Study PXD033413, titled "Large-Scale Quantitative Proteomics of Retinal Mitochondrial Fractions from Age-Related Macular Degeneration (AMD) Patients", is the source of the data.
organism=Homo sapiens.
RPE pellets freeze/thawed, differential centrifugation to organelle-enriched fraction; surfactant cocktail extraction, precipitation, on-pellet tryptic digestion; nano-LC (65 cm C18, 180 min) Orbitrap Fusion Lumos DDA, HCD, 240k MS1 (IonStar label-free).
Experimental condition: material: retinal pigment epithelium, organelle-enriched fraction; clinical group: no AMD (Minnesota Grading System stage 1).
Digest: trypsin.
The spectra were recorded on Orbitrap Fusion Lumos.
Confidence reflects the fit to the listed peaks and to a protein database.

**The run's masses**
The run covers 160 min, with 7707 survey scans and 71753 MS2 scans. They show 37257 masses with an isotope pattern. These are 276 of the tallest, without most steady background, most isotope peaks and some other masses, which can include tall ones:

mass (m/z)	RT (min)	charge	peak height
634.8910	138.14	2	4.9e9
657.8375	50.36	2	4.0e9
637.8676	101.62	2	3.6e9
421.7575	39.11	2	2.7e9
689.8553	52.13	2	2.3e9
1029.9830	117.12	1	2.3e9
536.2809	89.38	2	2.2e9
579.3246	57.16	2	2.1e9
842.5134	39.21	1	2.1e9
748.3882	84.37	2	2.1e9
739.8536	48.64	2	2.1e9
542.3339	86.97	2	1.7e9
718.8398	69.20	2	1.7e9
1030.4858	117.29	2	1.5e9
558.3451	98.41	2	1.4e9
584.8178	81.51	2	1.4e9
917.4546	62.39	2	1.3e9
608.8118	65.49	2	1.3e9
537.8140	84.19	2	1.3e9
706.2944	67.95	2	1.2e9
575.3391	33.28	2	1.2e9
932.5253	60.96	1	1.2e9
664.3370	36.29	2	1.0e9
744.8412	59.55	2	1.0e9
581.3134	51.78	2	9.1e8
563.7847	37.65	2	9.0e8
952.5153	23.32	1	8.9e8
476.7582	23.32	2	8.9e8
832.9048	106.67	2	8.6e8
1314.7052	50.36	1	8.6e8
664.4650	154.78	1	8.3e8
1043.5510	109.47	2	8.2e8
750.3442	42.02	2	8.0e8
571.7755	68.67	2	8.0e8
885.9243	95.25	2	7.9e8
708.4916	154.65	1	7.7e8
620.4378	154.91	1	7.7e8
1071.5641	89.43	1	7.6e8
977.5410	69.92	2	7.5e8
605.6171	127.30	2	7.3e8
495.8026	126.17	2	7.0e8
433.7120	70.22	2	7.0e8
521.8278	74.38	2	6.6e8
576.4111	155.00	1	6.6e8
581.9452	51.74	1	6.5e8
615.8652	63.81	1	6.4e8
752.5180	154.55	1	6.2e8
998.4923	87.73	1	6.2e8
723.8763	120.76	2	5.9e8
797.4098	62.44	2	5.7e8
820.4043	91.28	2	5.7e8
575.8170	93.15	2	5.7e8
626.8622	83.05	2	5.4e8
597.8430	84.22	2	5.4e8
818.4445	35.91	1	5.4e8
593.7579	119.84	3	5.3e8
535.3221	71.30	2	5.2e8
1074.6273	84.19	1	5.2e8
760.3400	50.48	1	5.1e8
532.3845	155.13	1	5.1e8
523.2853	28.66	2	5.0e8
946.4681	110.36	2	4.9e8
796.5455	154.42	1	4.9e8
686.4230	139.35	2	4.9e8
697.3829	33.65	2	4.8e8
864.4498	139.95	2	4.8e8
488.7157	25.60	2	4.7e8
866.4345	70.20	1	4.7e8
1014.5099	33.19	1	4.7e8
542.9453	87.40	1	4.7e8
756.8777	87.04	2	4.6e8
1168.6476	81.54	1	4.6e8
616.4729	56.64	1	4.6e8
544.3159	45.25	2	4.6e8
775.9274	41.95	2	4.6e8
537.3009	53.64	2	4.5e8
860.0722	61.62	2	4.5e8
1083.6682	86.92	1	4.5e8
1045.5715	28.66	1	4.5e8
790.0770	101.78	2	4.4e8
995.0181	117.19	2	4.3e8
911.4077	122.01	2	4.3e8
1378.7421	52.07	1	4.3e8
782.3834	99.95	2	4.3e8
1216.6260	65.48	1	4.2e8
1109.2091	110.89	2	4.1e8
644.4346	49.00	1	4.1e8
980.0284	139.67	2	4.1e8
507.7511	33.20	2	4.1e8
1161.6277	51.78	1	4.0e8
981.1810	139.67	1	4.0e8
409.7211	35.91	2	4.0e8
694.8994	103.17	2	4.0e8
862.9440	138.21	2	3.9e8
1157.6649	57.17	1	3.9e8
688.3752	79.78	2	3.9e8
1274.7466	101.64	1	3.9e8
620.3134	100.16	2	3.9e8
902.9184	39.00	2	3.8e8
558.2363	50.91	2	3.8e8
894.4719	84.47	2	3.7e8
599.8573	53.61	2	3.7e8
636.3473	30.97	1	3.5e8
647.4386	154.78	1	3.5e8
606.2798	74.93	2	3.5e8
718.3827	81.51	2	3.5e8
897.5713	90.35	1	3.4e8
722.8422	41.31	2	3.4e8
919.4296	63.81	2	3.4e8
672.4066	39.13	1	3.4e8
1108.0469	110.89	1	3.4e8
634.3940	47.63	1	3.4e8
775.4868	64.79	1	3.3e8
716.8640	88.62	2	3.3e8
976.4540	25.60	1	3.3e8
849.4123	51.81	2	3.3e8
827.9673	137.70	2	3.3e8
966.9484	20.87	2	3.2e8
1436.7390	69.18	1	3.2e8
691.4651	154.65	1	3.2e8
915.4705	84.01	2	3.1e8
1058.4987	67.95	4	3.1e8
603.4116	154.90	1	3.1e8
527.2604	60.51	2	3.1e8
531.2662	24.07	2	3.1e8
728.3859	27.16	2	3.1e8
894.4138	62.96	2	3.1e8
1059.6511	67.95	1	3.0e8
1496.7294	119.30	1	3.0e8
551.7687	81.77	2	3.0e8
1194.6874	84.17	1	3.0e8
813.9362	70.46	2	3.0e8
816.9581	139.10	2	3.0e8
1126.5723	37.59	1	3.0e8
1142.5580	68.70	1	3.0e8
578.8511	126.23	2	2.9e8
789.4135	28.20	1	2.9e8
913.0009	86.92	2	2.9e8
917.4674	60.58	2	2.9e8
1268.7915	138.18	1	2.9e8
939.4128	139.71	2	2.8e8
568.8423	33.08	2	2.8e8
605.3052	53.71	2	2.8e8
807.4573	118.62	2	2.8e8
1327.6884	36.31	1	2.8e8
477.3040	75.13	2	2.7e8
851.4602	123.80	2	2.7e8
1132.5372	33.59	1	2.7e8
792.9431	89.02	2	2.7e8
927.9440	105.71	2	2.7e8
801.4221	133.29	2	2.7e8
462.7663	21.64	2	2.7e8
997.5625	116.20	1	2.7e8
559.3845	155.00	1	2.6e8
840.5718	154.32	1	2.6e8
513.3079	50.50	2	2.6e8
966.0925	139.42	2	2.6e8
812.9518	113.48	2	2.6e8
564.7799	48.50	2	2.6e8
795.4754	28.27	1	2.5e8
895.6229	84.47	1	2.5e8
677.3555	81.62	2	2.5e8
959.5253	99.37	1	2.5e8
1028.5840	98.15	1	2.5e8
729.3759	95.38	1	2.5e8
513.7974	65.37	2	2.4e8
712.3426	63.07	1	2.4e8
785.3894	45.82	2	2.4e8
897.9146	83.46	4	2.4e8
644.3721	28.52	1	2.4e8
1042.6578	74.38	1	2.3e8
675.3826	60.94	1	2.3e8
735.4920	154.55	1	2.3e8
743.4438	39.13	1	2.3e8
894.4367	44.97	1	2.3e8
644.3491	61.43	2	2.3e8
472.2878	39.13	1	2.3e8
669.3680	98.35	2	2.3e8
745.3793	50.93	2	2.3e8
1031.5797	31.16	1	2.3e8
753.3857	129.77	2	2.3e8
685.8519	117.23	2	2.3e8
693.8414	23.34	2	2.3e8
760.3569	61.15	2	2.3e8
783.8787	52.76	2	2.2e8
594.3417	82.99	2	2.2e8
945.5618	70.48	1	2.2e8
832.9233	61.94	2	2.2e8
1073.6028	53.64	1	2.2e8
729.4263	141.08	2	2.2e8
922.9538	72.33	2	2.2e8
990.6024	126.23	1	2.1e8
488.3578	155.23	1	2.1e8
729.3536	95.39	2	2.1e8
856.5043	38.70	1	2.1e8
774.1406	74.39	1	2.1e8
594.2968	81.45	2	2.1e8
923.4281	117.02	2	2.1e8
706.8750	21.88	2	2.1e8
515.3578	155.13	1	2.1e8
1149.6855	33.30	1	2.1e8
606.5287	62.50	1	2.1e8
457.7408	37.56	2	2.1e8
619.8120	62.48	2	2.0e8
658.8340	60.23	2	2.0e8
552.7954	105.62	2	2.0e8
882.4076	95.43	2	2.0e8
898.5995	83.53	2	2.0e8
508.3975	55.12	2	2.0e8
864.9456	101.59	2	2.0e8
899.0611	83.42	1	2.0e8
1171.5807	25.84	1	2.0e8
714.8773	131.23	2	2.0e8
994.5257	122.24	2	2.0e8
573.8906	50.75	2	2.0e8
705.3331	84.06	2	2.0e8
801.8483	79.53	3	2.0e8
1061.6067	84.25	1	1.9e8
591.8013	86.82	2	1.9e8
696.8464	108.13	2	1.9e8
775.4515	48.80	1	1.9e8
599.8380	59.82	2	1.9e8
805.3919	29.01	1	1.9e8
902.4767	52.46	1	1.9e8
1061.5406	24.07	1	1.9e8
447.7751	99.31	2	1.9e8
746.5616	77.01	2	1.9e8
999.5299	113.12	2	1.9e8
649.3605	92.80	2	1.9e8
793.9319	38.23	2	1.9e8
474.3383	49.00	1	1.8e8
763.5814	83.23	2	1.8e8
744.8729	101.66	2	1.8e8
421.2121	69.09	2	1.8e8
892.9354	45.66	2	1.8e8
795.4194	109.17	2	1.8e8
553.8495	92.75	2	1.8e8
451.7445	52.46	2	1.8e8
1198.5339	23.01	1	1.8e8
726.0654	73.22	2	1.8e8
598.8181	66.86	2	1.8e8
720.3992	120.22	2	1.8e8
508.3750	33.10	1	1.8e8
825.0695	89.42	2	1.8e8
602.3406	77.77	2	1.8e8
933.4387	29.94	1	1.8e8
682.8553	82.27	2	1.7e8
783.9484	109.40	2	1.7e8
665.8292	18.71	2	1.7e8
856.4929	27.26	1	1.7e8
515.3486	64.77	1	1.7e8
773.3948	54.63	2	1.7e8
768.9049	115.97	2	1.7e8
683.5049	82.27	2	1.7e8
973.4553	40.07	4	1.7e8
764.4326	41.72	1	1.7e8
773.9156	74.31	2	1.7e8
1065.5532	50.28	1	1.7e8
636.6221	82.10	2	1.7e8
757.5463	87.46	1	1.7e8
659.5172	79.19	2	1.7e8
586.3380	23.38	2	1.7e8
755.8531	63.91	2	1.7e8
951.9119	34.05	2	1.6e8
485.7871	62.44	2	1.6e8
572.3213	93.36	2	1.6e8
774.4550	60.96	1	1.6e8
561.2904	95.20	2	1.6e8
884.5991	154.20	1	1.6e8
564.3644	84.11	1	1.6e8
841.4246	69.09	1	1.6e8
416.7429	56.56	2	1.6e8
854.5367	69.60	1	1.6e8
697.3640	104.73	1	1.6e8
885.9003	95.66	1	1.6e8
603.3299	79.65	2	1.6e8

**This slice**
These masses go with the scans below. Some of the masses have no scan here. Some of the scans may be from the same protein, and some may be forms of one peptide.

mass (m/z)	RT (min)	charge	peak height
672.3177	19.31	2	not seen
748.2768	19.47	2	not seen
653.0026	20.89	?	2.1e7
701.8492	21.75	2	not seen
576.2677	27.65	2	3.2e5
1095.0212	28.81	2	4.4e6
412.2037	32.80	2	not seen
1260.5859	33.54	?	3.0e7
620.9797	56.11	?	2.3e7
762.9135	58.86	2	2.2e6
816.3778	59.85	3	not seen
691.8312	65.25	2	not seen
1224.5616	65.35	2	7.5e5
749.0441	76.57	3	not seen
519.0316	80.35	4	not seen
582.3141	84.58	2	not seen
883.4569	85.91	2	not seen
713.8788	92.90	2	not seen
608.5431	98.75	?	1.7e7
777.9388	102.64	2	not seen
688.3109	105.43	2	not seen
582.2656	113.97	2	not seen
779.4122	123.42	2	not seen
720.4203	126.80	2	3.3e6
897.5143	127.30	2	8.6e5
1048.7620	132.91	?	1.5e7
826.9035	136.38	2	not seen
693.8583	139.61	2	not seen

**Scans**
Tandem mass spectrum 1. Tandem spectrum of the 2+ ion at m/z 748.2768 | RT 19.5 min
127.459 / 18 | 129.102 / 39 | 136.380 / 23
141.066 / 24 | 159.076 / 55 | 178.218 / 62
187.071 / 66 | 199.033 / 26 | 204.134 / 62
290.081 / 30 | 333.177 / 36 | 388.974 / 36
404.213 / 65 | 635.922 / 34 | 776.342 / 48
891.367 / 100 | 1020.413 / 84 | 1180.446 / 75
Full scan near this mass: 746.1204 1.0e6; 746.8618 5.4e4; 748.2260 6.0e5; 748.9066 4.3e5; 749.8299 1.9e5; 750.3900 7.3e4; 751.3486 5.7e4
Rank 1: GEEC[+57.0215]EDENEAEGK
Probability correct: 99%
Other candidates: none
Ion assignments:
204.134 → y2+
333.177 → y3+
404.213 → y4+
776.342 → y7+
891.367 → y8+
1020.413 → y9+
1180.446 → y10+
187.071 → b2+
129.102 → y1-H2O+
159.076 → a2+
290.081 → internal EC[+57.0215]

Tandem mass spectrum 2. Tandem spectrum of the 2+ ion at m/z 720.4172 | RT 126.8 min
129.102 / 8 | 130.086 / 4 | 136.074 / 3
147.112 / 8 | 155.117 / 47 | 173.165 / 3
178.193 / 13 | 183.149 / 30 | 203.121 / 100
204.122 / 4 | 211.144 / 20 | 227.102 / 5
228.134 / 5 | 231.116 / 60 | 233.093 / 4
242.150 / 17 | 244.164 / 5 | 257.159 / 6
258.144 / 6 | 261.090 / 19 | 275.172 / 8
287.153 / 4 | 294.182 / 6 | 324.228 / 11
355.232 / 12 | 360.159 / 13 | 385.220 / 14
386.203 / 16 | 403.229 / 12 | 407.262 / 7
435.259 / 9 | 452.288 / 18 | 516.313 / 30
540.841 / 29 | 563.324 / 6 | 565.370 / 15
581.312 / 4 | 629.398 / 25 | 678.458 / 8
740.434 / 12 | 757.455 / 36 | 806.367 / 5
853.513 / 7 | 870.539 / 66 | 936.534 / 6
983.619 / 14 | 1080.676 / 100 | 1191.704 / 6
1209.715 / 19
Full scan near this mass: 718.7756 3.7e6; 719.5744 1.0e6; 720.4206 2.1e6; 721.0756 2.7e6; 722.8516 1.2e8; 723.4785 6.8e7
Rank 1: VMEPILQILQQK
Probability correct: 99%
Other candidates: none
Ion assignments:
147.112 → y1+
275.172 → y2+
403.229 → y3+
516.313 → y4+
629.398 → y5+
757.455 → y6+
870.539 → y7+
983.619 → y8+
1080.676 → y9+
540.841 → y9++
1209.715 → y10+
231.116 → b2+
360.159 → b3+
129.102 → y1-H2O+
130.086 → y1-NH3+
257.159 → y2-H2O+
258.144 → y2-NH3+
385.220 → y3-H2O+
386.203 → y3-NH3+
740.434 → y6-NH3+
853.513 → y7-NH3+
1191.704 → y10-H2O+
203.121 → a2+
183.149 → internal PI-CO
211.144 → internal PI
227.102 → internal EP
233.093 → internal ME-CO
242.150 → internal LQ
261.090 → internal ME
324.228 → internal PIL
355.232 → internal ILQ
452.288 → internal PILQ
565.370 → internal PILQI
678.458 → internal PILQIL
204.122 → a2+ isotope

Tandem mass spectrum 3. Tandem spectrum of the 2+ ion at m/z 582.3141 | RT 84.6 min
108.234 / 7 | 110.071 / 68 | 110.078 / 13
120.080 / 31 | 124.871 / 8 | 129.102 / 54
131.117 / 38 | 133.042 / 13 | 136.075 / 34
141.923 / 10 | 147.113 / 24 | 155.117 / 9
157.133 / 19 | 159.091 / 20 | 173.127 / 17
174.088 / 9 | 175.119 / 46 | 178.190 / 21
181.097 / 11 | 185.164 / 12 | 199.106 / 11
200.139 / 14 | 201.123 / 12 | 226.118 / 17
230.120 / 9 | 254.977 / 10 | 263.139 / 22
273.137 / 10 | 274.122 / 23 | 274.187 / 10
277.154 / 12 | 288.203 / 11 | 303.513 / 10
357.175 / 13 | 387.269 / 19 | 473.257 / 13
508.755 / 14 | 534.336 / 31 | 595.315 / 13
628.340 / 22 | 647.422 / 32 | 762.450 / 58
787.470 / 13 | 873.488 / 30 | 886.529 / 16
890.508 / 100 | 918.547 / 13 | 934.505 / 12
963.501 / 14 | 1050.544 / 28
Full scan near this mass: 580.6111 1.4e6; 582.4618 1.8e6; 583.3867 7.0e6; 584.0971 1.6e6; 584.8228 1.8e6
Rank 1: LC[+57.0215]QDIFLVR
Probability correct: 99%
Other candidates: none
Ion assignments:
175.119 → y1+
274.187 → y2+
387.269 → y3+
534.336 → y4+
647.422 → y5+
762.450 → y6+
890.508 → y7+
1050.544 → y8+
274.122 → b2+
873.488 → y7-NH3+
357.175 → internal QDI
120.080 → F immonium
133.042 → C(cam) immonium

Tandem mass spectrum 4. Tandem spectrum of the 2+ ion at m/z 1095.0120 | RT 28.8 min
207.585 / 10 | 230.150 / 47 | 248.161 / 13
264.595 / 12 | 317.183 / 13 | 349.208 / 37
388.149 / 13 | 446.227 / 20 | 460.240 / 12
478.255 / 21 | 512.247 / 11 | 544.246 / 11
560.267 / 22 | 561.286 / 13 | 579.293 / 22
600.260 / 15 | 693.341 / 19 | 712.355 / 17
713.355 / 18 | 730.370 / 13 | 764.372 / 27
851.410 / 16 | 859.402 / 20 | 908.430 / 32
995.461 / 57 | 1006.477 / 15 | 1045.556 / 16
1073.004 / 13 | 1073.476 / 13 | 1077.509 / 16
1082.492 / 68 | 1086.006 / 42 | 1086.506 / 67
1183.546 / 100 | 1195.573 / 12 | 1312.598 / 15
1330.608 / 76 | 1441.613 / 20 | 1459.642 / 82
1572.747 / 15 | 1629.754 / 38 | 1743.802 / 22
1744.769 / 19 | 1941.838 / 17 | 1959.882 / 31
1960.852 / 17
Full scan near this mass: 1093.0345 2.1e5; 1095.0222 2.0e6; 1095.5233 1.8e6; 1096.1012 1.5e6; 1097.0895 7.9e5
Rank 1: TKSENGLEFTSSGSANTETTK
Probability correct: 99%
Other candidates: none
Ion assignments:
248.161 → y2+
349.208 → y3+
478.255 → y4+
579.293 → y5+
693.341 → y6+
764.372 → y7+
851.410 → y8+
908.430 → y9+
995.461 → y10+
1082.492 → y11+
1183.546 → y12+
1330.608 → y13+
1459.642 → y14+
1572.747 → y15+
1629.754 → y16+
1743.802 → y17+
1959.882 → y19+
230.150 → b2+
317.183 → b3+
446.227 → b4+
560.267 → b5+
730.370 → b7+
859.402 → b8+
1006.477 → b9+
1941.838 → b19+
460.240 → y4-H2O+
561.286 → y5-H2O+
1312.598 → y13-H2O+
600.260 → b6-NH3+
712.355 → b7-H2O+
713.355 → b7-NH3+
1086.006 → parent-H2O++
1086.506 → parent-NH3++
388.149 → internal SENG

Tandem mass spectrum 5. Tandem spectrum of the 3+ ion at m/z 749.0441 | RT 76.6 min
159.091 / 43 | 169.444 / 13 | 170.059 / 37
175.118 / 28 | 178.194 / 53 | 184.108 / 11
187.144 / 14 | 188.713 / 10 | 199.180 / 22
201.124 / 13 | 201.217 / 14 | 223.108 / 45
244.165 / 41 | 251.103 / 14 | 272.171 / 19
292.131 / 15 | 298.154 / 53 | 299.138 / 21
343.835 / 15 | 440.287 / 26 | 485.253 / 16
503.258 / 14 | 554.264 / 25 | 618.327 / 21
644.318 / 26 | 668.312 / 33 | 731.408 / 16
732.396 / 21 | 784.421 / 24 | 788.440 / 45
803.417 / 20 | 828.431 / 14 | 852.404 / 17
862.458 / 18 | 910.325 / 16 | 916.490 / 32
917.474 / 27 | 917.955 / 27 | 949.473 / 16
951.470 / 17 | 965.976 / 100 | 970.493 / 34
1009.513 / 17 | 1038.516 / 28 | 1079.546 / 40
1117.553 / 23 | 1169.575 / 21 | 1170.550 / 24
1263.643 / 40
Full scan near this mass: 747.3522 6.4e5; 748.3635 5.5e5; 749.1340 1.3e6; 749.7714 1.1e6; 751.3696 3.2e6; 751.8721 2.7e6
Rank 1: WKPPMIDNPSYQGIW[+31.9898]KPR
Probability correct: 90%
Other candidates: none
Ion assignments:
175.118 → y1+
272.171 → y2+
618.327 → y4+
731.408 → y5+
788.440 → y6+
916.490 → y7+
1263.643 → y10+
803.417 → y13++
965.976 → y16++
644.318 → y16+++
1079.546 → b9+
298.154 → b2-NH3+
554.264 → internal PPMID
159.091 → W immonium

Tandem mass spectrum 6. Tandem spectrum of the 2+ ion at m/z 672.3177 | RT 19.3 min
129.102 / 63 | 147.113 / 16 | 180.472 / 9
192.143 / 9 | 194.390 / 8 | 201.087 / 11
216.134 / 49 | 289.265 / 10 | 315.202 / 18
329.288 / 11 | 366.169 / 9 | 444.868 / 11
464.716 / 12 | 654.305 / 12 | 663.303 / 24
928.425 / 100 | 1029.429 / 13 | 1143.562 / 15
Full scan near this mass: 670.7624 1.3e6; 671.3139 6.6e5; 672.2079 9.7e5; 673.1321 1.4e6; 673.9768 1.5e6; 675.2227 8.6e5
Rank 1: AESKPEEEEPAK
Probability correct: 90%
Other candidates: none
Ion assignments:
147.113 → y1+
315.202 → y3+
928.425 → y8+
464.716 → y8++
1143.562 → y10+
201.087 → b2+
1029.429 → b9+
129.102 → y1-H2O+
216.134 → internal SK

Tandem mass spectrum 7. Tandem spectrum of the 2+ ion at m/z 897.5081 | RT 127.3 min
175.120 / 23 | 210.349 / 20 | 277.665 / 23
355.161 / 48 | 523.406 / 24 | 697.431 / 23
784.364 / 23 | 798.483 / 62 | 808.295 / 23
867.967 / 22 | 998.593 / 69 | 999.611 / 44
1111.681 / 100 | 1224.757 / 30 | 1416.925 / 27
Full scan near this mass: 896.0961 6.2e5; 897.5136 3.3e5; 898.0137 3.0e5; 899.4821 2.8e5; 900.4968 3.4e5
Rank 1: GSPAADAILTVTPAAAVLR
Probability correct: 90%
Other candidates: none
Ion assignments:
175.120 → y1+
697.431 → y7+
798.483 → y8+
998.593 → y10+
1111.681 → y11+
1224.757 → y12+
355.161 → internal PAAD

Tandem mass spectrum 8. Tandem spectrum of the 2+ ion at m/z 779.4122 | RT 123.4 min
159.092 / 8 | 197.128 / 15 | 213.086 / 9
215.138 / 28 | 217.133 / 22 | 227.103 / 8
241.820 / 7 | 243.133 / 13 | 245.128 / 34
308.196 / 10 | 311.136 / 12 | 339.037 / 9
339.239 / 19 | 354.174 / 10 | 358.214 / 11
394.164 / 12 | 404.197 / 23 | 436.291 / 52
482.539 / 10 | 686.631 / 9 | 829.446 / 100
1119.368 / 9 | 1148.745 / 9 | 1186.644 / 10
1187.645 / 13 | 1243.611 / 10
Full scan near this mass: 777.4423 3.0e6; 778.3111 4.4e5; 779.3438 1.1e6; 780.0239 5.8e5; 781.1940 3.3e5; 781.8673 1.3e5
Rank 1: EIEPFLPPLKPDY
Probability correct: 75%
Other candidates: none
Ion assignments:
394.164 → y3+
829.446 → y7+
1186.644 → y10+
243.133 → b2+
215.138 → a2+
308.196 → internal LPP
339.239 → internal PLK
358.214 → internal PFL
436.291 → internal PPLK
1187.645 → y10+ isotope

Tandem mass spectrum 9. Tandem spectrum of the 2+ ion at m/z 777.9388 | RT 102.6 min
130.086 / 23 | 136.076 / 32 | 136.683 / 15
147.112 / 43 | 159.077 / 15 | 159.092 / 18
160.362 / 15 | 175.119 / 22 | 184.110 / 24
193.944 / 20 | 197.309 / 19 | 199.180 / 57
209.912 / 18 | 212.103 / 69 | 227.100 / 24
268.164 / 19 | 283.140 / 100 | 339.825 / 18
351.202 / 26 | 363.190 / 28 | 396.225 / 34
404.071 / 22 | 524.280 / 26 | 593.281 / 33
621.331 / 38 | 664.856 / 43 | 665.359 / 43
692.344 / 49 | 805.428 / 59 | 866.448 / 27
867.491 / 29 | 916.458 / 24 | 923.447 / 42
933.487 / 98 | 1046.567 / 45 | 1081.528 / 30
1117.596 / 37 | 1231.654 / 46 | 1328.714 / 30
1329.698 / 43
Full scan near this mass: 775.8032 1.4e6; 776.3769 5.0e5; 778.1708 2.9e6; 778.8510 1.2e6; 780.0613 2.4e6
Rank 1: LIPNAIQIVTESEK
Probability correct: 99%
Other candidates: none
Ion assignments:
147.112 → y1+
363.190 → y3+
593.281 → y5+
692.344 → y6+
805.428 → y7+
933.487 → y8+
1046.567 → y9+
1117.596 → y10+
1231.654 → y11+
1328.714 → y12+
664.856 → y12++
130.086 → y1-NH3+
916.458 → y8-NH3+
199.180 → a2+
184.110 → internal PN-CO
212.103 → internal PN
283.140 → internal PNA
396.225 → internal IPNA
524.280 → internal PNAIQ
665.359 → y12++ isotope

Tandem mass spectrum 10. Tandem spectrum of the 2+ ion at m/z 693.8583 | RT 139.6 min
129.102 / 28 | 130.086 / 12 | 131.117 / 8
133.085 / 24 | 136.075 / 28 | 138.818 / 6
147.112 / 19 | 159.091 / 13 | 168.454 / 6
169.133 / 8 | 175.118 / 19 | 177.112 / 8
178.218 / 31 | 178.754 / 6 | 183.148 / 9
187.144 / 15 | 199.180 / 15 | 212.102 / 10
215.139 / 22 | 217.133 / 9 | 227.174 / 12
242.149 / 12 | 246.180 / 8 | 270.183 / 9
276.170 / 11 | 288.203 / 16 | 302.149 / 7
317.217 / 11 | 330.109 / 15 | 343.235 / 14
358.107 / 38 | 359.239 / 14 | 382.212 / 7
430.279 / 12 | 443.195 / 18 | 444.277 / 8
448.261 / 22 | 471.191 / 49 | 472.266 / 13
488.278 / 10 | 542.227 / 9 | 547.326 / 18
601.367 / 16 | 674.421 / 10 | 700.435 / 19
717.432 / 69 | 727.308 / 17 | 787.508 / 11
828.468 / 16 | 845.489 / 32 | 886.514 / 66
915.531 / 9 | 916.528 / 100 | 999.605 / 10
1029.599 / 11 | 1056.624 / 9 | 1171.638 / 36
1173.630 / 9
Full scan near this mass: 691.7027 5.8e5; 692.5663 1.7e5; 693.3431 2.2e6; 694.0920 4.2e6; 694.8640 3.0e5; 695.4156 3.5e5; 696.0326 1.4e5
Rank 1: C[+39.9949]DVIAQGIVMAVK
Probability correct: 70%
Other candidates: none
Ion assignments:
147.112 → y1+
246.180 → y2+
317.217 → y3+
448.261 → y4+
547.326 → y5+
717.432 → y7+
845.489 → y8+
916.528 → y9+
1029.599 → y10+
358.107 → b3+
471.191 → b4+
542.227 → b5+
727.308 → b7+
129.102 → y1-H2O+
130.086 → y1-NH3+
828.468 → y8-NH3+
330.109 → a3+
443.195 → a4+
270.183 → internal GIV

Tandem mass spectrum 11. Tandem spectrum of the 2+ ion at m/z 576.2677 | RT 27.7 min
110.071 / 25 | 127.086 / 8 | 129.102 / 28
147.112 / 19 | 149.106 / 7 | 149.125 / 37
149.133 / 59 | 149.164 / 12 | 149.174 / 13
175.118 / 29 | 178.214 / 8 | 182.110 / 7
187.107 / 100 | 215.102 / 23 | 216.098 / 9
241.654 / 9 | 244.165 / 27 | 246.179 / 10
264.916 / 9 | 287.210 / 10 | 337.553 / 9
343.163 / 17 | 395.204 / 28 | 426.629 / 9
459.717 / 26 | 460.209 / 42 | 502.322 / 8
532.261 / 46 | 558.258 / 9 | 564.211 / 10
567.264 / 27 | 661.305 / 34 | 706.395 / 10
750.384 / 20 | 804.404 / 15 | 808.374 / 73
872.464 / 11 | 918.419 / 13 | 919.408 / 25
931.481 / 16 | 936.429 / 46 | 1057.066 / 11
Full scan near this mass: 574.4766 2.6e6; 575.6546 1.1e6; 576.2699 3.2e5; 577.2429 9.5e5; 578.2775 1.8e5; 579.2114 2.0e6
Rank 1: not identified

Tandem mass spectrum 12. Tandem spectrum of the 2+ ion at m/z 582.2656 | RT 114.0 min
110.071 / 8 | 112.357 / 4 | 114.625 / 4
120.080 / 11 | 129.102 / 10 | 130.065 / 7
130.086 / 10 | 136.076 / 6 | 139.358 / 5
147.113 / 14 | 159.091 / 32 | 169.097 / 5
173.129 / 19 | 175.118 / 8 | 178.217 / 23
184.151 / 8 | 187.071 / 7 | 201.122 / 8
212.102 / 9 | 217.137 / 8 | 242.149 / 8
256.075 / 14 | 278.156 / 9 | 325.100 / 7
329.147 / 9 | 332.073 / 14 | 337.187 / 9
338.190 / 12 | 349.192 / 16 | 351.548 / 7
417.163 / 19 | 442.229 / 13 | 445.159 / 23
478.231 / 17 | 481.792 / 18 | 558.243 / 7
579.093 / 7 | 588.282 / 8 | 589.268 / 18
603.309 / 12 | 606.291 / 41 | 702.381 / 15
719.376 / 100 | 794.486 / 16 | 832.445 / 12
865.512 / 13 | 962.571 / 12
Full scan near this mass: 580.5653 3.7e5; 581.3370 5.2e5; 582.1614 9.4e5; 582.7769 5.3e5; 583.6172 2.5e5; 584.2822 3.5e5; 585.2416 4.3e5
Rank 1: C[+39.9949]GMILQEAMK
Probability correct: 70%
Other candidates: none
Ion assignments:
147.113 → y1+
278.156 → y2+
349.192 → y3+
478.231 → y4+
606.291 → y5+
719.376 → y6+
332.073 → b3+
445.159 → b4+
558.243 → b5+
129.102 → y1-H2O+
130.086 → y1-NH3+
588.282 → y5-H2O+
589.268 → y5-NH3+
417.163 → a4+
242.149 → internal LQ
329.147 → internal QEA
442.229 → internal LQEA

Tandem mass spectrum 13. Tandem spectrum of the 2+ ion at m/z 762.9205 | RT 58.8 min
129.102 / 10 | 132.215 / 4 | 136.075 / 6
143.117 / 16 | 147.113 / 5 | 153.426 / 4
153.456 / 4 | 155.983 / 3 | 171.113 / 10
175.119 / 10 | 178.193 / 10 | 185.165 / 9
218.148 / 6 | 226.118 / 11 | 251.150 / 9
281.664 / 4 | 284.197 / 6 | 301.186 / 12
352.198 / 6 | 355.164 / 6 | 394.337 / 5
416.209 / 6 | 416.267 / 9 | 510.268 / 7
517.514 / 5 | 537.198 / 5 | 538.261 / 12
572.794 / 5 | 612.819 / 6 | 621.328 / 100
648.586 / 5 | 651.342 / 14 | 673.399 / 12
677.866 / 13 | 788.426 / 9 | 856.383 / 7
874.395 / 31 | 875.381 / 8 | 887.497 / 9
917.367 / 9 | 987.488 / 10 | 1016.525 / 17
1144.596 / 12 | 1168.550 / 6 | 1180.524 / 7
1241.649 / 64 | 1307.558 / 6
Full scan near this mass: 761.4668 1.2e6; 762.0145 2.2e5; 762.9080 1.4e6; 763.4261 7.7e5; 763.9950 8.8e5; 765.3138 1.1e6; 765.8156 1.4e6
Rank 1: GILPQEVDKEIQR
Probability correct: 99%
Other candidates: none
Ion assignments:
175.119 → y1+
416.267 → y3+
673.399 → y5+
788.426 → y6+
887.497 → y7+
1016.525 → y8+
1144.596 → y9+
572.794 → y9++
1241.649 → y10+
621.328 → y10++
677.866 → y11++
171.113 → b2+
284.197 → b3+
612.819 → y10-NH3++
143.117 → a2+
226.118 → internal PQ
355.164 → internal PQE

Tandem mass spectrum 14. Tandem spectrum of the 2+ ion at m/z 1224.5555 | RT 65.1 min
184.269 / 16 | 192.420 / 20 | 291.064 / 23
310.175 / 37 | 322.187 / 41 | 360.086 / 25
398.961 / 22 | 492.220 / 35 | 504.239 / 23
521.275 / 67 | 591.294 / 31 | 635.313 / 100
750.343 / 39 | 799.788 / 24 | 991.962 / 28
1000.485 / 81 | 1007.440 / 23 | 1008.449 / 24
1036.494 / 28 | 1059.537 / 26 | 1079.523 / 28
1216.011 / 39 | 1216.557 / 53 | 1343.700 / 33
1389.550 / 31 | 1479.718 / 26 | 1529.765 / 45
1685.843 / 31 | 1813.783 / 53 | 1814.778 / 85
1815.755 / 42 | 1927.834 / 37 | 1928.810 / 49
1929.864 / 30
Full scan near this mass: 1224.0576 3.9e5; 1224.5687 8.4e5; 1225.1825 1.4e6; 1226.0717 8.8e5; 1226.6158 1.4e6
Rank 1: unknown

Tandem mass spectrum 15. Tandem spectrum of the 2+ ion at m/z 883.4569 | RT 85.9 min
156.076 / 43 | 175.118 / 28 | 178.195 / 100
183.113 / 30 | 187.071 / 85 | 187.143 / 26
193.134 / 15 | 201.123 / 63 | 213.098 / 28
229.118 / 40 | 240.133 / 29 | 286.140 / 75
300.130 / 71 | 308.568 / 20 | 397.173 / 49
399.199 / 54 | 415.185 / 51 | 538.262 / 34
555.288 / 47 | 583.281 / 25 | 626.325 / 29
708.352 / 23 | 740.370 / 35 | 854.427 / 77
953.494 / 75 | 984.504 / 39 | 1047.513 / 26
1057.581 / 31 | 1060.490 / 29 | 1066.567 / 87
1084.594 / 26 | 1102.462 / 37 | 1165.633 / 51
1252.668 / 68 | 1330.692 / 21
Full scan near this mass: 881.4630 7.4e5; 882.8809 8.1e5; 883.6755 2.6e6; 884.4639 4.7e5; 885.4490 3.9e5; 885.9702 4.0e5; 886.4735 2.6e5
Rank 1: EVGEVSVLVNNAGVVSGH
Probability correct: 99%
Other candidates: none
Ion assignments:
156.076 → y1+
213.098 → y2+
300.130 → y3+
399.199 → y4+
555.288 → y6+
626.325 → y7+
740.370 → y8+
953.494 → y10+
1066.567 → y11+
1165.633 → y12+
1252.668 → y13+
229.118 → b2+
286.140 → b3+
415.185 → b4+
397.173 → b4-H2O+
583.281 → b6-H2O+
201.123 → a2+
187.071 → internal GE

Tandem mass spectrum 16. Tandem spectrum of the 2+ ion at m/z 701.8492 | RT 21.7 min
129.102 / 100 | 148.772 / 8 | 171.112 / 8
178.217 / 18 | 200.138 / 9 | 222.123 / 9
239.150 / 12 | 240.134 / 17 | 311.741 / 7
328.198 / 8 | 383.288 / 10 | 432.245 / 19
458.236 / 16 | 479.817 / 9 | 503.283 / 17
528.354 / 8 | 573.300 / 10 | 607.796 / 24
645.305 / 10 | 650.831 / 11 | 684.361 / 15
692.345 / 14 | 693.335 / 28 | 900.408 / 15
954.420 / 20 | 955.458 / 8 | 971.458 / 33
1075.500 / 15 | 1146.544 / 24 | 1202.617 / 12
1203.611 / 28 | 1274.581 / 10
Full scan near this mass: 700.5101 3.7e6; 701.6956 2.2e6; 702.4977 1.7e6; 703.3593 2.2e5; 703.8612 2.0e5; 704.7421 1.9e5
Rank 1: KQATNNNEAKN[+0.9840]GI
Probability correct: 99%
Other candidates: none
Ion assignments:
432.245 → y4+
503.283 → y5+
1075.500 → y10+
1146.544 → y11+
1274.581 → y12+
328.198 → b3+
900.408 → b8+
971.458 → b9+
607.796 → b11++
171.112 → y2-H2O+
239.150 → b2-H2O+
240.134 → b2-NH3+
954.420 → b9-NH3+
693.335 → parent-NH3++
200.138 → internal AK

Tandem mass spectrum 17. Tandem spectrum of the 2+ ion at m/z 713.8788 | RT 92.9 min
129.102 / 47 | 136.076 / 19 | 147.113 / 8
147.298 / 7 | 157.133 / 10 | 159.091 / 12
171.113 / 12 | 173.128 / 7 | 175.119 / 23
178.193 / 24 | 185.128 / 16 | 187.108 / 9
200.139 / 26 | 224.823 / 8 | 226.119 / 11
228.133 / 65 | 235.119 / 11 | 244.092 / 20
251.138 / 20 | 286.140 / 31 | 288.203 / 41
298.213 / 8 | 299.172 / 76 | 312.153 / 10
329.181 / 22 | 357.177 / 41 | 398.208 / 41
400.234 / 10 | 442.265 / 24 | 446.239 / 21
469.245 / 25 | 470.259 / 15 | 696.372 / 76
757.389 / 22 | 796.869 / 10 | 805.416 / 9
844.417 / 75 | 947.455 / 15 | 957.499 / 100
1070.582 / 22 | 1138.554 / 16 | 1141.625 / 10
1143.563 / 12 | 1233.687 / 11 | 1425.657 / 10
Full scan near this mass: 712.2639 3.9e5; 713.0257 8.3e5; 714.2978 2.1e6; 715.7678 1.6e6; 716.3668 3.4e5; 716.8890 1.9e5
Rank 1: LGDAILSVN[-17.0265]GTDLR
Probability correct: 70%
Other candidates: none
Ion assignments:
175.119 → y1+
288.203 → y2+
757.389 → y7+
844.417 → y8+
957.499 → y9+
1070.582 → y10+
1141.625 → y11+
171.113 → b2+
286.140 → b3+
357.177 → b4+
470.259 → b5+
329.181 → a4+
442.265 → a5+
244.092 → internal GDA
298.213 → internal AIL

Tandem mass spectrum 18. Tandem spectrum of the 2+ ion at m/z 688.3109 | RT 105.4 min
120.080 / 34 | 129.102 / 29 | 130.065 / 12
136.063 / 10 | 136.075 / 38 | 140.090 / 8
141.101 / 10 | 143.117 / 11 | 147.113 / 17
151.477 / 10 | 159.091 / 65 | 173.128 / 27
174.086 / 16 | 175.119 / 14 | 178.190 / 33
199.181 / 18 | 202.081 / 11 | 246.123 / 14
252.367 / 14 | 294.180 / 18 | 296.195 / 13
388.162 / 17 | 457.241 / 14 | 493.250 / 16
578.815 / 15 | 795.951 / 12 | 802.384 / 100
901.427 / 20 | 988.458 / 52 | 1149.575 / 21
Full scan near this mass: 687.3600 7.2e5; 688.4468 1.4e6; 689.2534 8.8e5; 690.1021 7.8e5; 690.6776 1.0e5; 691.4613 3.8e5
Rank 1: NSWSSLEDYFK
Probability correct: 99%
Other candidates: none
Ion assignments:
147.113 → y1+
294.180 → y2+
457.241 → y3+
901.427 → y7+
988.458 → y8+
202.081 → b2+
388.162 → b3+
129.102 → y1-H2O+
174.086 → a2+
120.080 → F immonium
136.075 → Y immonium
159.091 → W immonium

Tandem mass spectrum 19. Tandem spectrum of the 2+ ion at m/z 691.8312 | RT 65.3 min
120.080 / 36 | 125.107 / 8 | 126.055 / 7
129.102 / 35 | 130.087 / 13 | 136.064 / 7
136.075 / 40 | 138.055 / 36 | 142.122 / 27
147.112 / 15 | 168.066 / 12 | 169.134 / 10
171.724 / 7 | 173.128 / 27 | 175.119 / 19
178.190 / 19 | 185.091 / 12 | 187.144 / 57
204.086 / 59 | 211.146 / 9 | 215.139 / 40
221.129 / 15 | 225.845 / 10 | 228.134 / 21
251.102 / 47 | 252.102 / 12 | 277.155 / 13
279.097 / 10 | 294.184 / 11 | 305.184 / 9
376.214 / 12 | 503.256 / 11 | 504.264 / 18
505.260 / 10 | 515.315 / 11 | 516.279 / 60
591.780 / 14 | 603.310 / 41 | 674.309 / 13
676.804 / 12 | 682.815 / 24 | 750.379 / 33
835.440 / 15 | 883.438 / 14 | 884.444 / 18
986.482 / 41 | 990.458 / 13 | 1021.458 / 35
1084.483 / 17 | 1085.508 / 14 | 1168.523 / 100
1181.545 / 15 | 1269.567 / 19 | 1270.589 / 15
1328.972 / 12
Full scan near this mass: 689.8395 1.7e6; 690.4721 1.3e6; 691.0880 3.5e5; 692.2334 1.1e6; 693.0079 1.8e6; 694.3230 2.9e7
Rank 1: LTFD[-18.0106]SSFSPNTGK
Probability correct: 50%
Other candidates: LTFDS[-18.0106]SFSPNTGK (20%); LTFDSS[-18.0106]FSPNTGK (20%)
Ion assignments for the leading candidate:
147.112 → y1+
305.184 → y3+
516.279 → y5+
603.310 → y6+
750.379 → y7+
1021.458 → y10+
1168.523 → y11+
1269.567 → y12+
215.139 → b2+
129.102 → y1-H2O+
130.087 → y1-NH3+
187.144 → a2+
120.080 → F immonium

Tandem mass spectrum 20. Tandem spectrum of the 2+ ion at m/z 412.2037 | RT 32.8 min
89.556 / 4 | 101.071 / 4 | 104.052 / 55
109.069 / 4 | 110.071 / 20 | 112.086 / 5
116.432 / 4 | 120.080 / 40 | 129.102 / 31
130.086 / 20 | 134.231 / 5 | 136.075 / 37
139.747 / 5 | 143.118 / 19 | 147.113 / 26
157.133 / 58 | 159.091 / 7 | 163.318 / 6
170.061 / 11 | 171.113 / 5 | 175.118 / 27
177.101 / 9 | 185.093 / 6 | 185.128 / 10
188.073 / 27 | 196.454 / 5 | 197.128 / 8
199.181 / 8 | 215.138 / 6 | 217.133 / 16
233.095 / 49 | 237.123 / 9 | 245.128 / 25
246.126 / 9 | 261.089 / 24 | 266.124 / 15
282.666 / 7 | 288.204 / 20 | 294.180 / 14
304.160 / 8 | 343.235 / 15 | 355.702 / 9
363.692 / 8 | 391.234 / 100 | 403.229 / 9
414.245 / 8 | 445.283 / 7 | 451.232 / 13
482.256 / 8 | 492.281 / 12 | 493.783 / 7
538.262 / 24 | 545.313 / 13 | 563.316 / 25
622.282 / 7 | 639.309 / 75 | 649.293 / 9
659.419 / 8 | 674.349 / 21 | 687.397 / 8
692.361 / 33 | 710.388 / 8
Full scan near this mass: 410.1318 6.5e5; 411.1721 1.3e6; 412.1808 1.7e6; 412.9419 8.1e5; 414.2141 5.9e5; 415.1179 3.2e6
Rank 1: MEATPFK
Probability correct: 99%
Other candidates: none
Ion assignments:
147.113 → y1+
294.180 → y2+
391.234 → y3+
492.281 → y4+
563.316 → y5+
692.361 → y6+
261.089 → b2+
129.102 → y1-H2O+
130.086 → y1-NH3+
545.313 → y5-H2O+
674.349 → y6-H2O+
233.095 → a2+
104.052 → M immonium
120.080 → F immonium

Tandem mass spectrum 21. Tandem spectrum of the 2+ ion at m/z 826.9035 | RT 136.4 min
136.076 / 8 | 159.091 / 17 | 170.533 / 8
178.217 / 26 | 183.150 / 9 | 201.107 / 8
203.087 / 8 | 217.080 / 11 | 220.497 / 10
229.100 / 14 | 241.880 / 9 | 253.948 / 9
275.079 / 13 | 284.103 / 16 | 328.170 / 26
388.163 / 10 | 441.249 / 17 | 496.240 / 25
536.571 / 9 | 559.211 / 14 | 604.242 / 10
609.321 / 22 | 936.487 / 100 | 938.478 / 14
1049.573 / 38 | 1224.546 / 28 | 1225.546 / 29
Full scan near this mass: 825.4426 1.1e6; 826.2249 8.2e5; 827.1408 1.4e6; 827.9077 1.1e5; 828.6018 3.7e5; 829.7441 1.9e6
Rank 1: TDC[+57.0215]NLLPMVIFSDK
Probability correct: 90%
Other candidates: none
Ion assignments:
496.240 → y4+
609.321 → y5+
936.487 → y8+
1049.573 → y9+
217.080 → b2+
604.242 → b5+
201.107 → internal PM-CO
229.100 → internal PM
275.079 → internal C[+57.0215]N
328.170 → internal PMV
388.163 → internal C[+57.0215]NL

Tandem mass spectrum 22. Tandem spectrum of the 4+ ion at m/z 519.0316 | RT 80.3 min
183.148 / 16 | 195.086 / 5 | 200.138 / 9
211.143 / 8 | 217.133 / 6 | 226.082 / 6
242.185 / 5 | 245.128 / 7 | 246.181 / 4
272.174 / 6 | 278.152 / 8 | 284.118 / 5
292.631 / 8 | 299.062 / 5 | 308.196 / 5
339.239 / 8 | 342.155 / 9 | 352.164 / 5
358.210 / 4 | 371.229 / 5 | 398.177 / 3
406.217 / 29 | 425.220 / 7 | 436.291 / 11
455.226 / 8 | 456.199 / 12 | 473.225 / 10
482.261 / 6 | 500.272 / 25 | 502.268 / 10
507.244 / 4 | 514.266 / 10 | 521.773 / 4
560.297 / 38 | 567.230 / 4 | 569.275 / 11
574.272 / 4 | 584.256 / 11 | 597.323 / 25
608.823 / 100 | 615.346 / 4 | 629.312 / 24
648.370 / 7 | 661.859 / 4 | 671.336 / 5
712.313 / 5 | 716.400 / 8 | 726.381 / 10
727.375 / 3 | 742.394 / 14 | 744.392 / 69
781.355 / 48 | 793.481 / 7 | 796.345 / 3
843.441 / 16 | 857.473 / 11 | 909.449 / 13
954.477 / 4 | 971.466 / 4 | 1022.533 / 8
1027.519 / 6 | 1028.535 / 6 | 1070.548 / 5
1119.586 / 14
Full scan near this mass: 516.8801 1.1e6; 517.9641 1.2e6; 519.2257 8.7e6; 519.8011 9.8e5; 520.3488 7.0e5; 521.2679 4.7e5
Rank 1: KEIEPFLPPLKPDYC[+57.0215]VK
Probability correct: 99%
Other candidates: none
Ion assignments:
246.181 → y2+
569.275 → y4+
781.355 → y6+
909.449 → y7+
455.226 → y7++
1022.533 → y8+
1119.586 → y9+
560.297 → y9++
608.823 → y10++
371.229 → b3+
500.272 → b4+
597.323 → b5+
744.392 → b6+
857.473 → b7+
843.441 → y14-NH3++
482.261 → b4-H2O+
726.381 → b6-H2O+
716.400 → a6+
183.148 → internal LP-CO
211.143 → internal LP
217.133 → internal PF-CO
242.185 → internal LK
245.128 → internal PF
308.196 → internal LPP
339.239 → internal PLK
358.210 → internal PFL
436.291 → internal PPLK
648.370 → internal PPLKPD
Probably co-isolated: HGFNQQTLGFFMK, 3+, precursor 518.92. Ions: b2+ 195.086, y2+ 278.152, b3+ 342.155, y3+ 425.220, b4+ 456.199, b5+ 584.256, y5+ 629.312, b6+ 712.313, y6+ 742.394

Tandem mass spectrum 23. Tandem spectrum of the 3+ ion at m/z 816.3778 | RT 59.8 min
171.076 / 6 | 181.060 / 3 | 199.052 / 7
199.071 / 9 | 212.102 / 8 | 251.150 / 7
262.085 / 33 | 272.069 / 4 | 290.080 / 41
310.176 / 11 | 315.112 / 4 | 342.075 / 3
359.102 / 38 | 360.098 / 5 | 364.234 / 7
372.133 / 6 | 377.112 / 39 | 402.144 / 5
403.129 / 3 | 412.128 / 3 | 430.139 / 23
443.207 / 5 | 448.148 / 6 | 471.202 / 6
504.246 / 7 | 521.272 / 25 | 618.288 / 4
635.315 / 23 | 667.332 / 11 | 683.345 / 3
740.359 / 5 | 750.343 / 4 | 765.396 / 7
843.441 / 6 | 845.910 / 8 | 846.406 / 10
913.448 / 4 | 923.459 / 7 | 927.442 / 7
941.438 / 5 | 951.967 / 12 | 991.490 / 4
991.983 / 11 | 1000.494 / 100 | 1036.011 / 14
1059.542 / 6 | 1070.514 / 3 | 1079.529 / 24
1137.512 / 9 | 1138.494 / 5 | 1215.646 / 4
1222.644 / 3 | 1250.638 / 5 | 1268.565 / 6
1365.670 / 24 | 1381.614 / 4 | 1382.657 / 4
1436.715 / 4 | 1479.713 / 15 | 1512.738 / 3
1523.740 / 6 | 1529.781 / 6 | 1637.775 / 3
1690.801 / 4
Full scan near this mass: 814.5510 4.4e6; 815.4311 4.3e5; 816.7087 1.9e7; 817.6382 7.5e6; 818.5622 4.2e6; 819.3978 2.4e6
Rank 1: C[+57.0215]ESAPGC[+57.0215]GVWQRPVIDNPNYK
Probability correct: 99%
Other candidates: none
Ion assignments:
310.176 → y2+
521.272 → y4+
635.315 → y5+
750.343 → y6+
1059.542 → y9+
1215.646 → y10+
1529.781 → y12+
765.396 → y12++
843.441 → y14++
923.459 → y15++
951.967 → y16++
1000.494 → y17++
1036.011 → y18++
1079.529 → y19++
290.080 → b2+
377.112 → b3+
448.148 → b4+
504.246 → y4-NH3+
618.288 → y5-NH3+
846.406 → y7-NH3+
991.490 → y17-H2O++
991.983 → y17-NH3++
1070.514 → y19-H2O++
272.069 → b2-H2O+
359.102 → b3-H2O+
430.139 → b4-H2O+
262.085 → a2+
212.102 → internal NP
315.112 → internal PGC[+57.0215]
372.133 → internal PGC[+57.0215]G
471.202 → internal PGC[+57.0215]GV

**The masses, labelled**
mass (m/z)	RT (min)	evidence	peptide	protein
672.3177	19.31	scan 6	AESKPEEEEPAK	SLC24A1
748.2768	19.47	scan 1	GEEC[+57.0215]EDENEAEGK	SLC24A1
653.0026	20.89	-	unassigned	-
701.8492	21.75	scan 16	KQATNNNEAKN[+0.9840]GI	RDH10
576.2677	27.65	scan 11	unassigned	-
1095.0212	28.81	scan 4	TKSENGLEFTSSGSANTETTK	VDAC1
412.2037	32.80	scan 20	MEATPFK	PI4KA (or a close relative)
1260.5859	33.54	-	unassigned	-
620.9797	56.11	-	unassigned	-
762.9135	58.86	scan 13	GILPQEVDKEIQR	ABCA8
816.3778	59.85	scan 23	C[+57.0215]ESAPGC[+57.0215]GVWQRPVIDNPNYK	CANX
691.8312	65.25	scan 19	LTFD[-18.0106]SSFSPNTGK (site uncertain)	VDAC1
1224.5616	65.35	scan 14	unassigned	-
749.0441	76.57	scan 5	WKPPMIDNPSYQGIW[+31.9898]KPR	CANX
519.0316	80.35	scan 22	KEIEPFLPPLKPDYC[+57.0215]VK	RDH10
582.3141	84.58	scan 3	LC[+57.0215]QDIFLVR	PIEZO1
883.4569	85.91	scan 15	EVGEVSVLVNNAGVVSGH	RDH10
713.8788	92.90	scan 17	LGDAILSVN[-17.0265]GTDLR (uncertain)	SNTB2, if the peptide is right
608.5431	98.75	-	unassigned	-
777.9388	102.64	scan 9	LIPNAIQIVTESEK	GRAMD1C
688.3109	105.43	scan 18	NSWSSLEDYFK	GRAMD1C
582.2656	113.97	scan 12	C[+39.9949]GMILQEAMK (uncertain)	PI4KA, if the peptide is right
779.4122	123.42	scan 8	EIEPFLPPLKPDY (uncertain)	RDH10, if the peptide is right
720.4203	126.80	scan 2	VMEPILQILQQK	PI4KA
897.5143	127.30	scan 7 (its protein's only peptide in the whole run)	GSPAADAILTVTPAAAVLR	ELFN1 (rests on one peptide)
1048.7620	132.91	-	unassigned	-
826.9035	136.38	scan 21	TDC[+57.0215]NLLPMVIFSDK	PIEZO1
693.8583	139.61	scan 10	C[+39.9949]DVIAQGIVMAVK (uncertain)	SUCLA2, if the peptide is right

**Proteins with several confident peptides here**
- Scans 1 and 6: 2 peptides of Sodium/potassium/calcium exchanger 1 (SLC24A1, O60721). These scans cover residues 708-719 and 791-803 of its 1099 residues.
- Scans 2 and 20: 2 peptides of Phosphatidylinositol 4-kinase alpha (PI4KA, P42356). These scans cover residues 633-644 and 2008-2014 of its 2102 residues. 1 of the peptides could also come from a close relative. Scan 12 may belong here too.
- Scans 3 and 21: 2 peptides of Piezo-type mechanosensitive ion channel component 1 (PIEZO1, Q92508). These scans cover residues 2413-2426 and 2480-2488 of its 2521 residues.
- Scans 4 and 19: 2 peptides of Non-selective voltage-gated ion channel VDAC1 (VDAC1, P21796). These scans cover residues 33-53 and 97-109 of its 283 residues.
- Scans 5 and 23: 2 peptides of Calnexin (CANX, P27824). These scans cover residues 360-380 and 383-400 of its 592 residues.
- Scans 9 and 18: 2 peptides of Protein Aster-C (GRAMD1C, Q8IYS0). These scans cover residues 140-153 and 473-483 of its 662 residues.
- Scans 15, 16 and 22: 3 peptides of Retinol dehydrogenase 10 (RDH10, Q8IZV5). These scans cover residues 135-152, 258-274 and 329-341 of its 341 residues. Scan 8 may belong here too.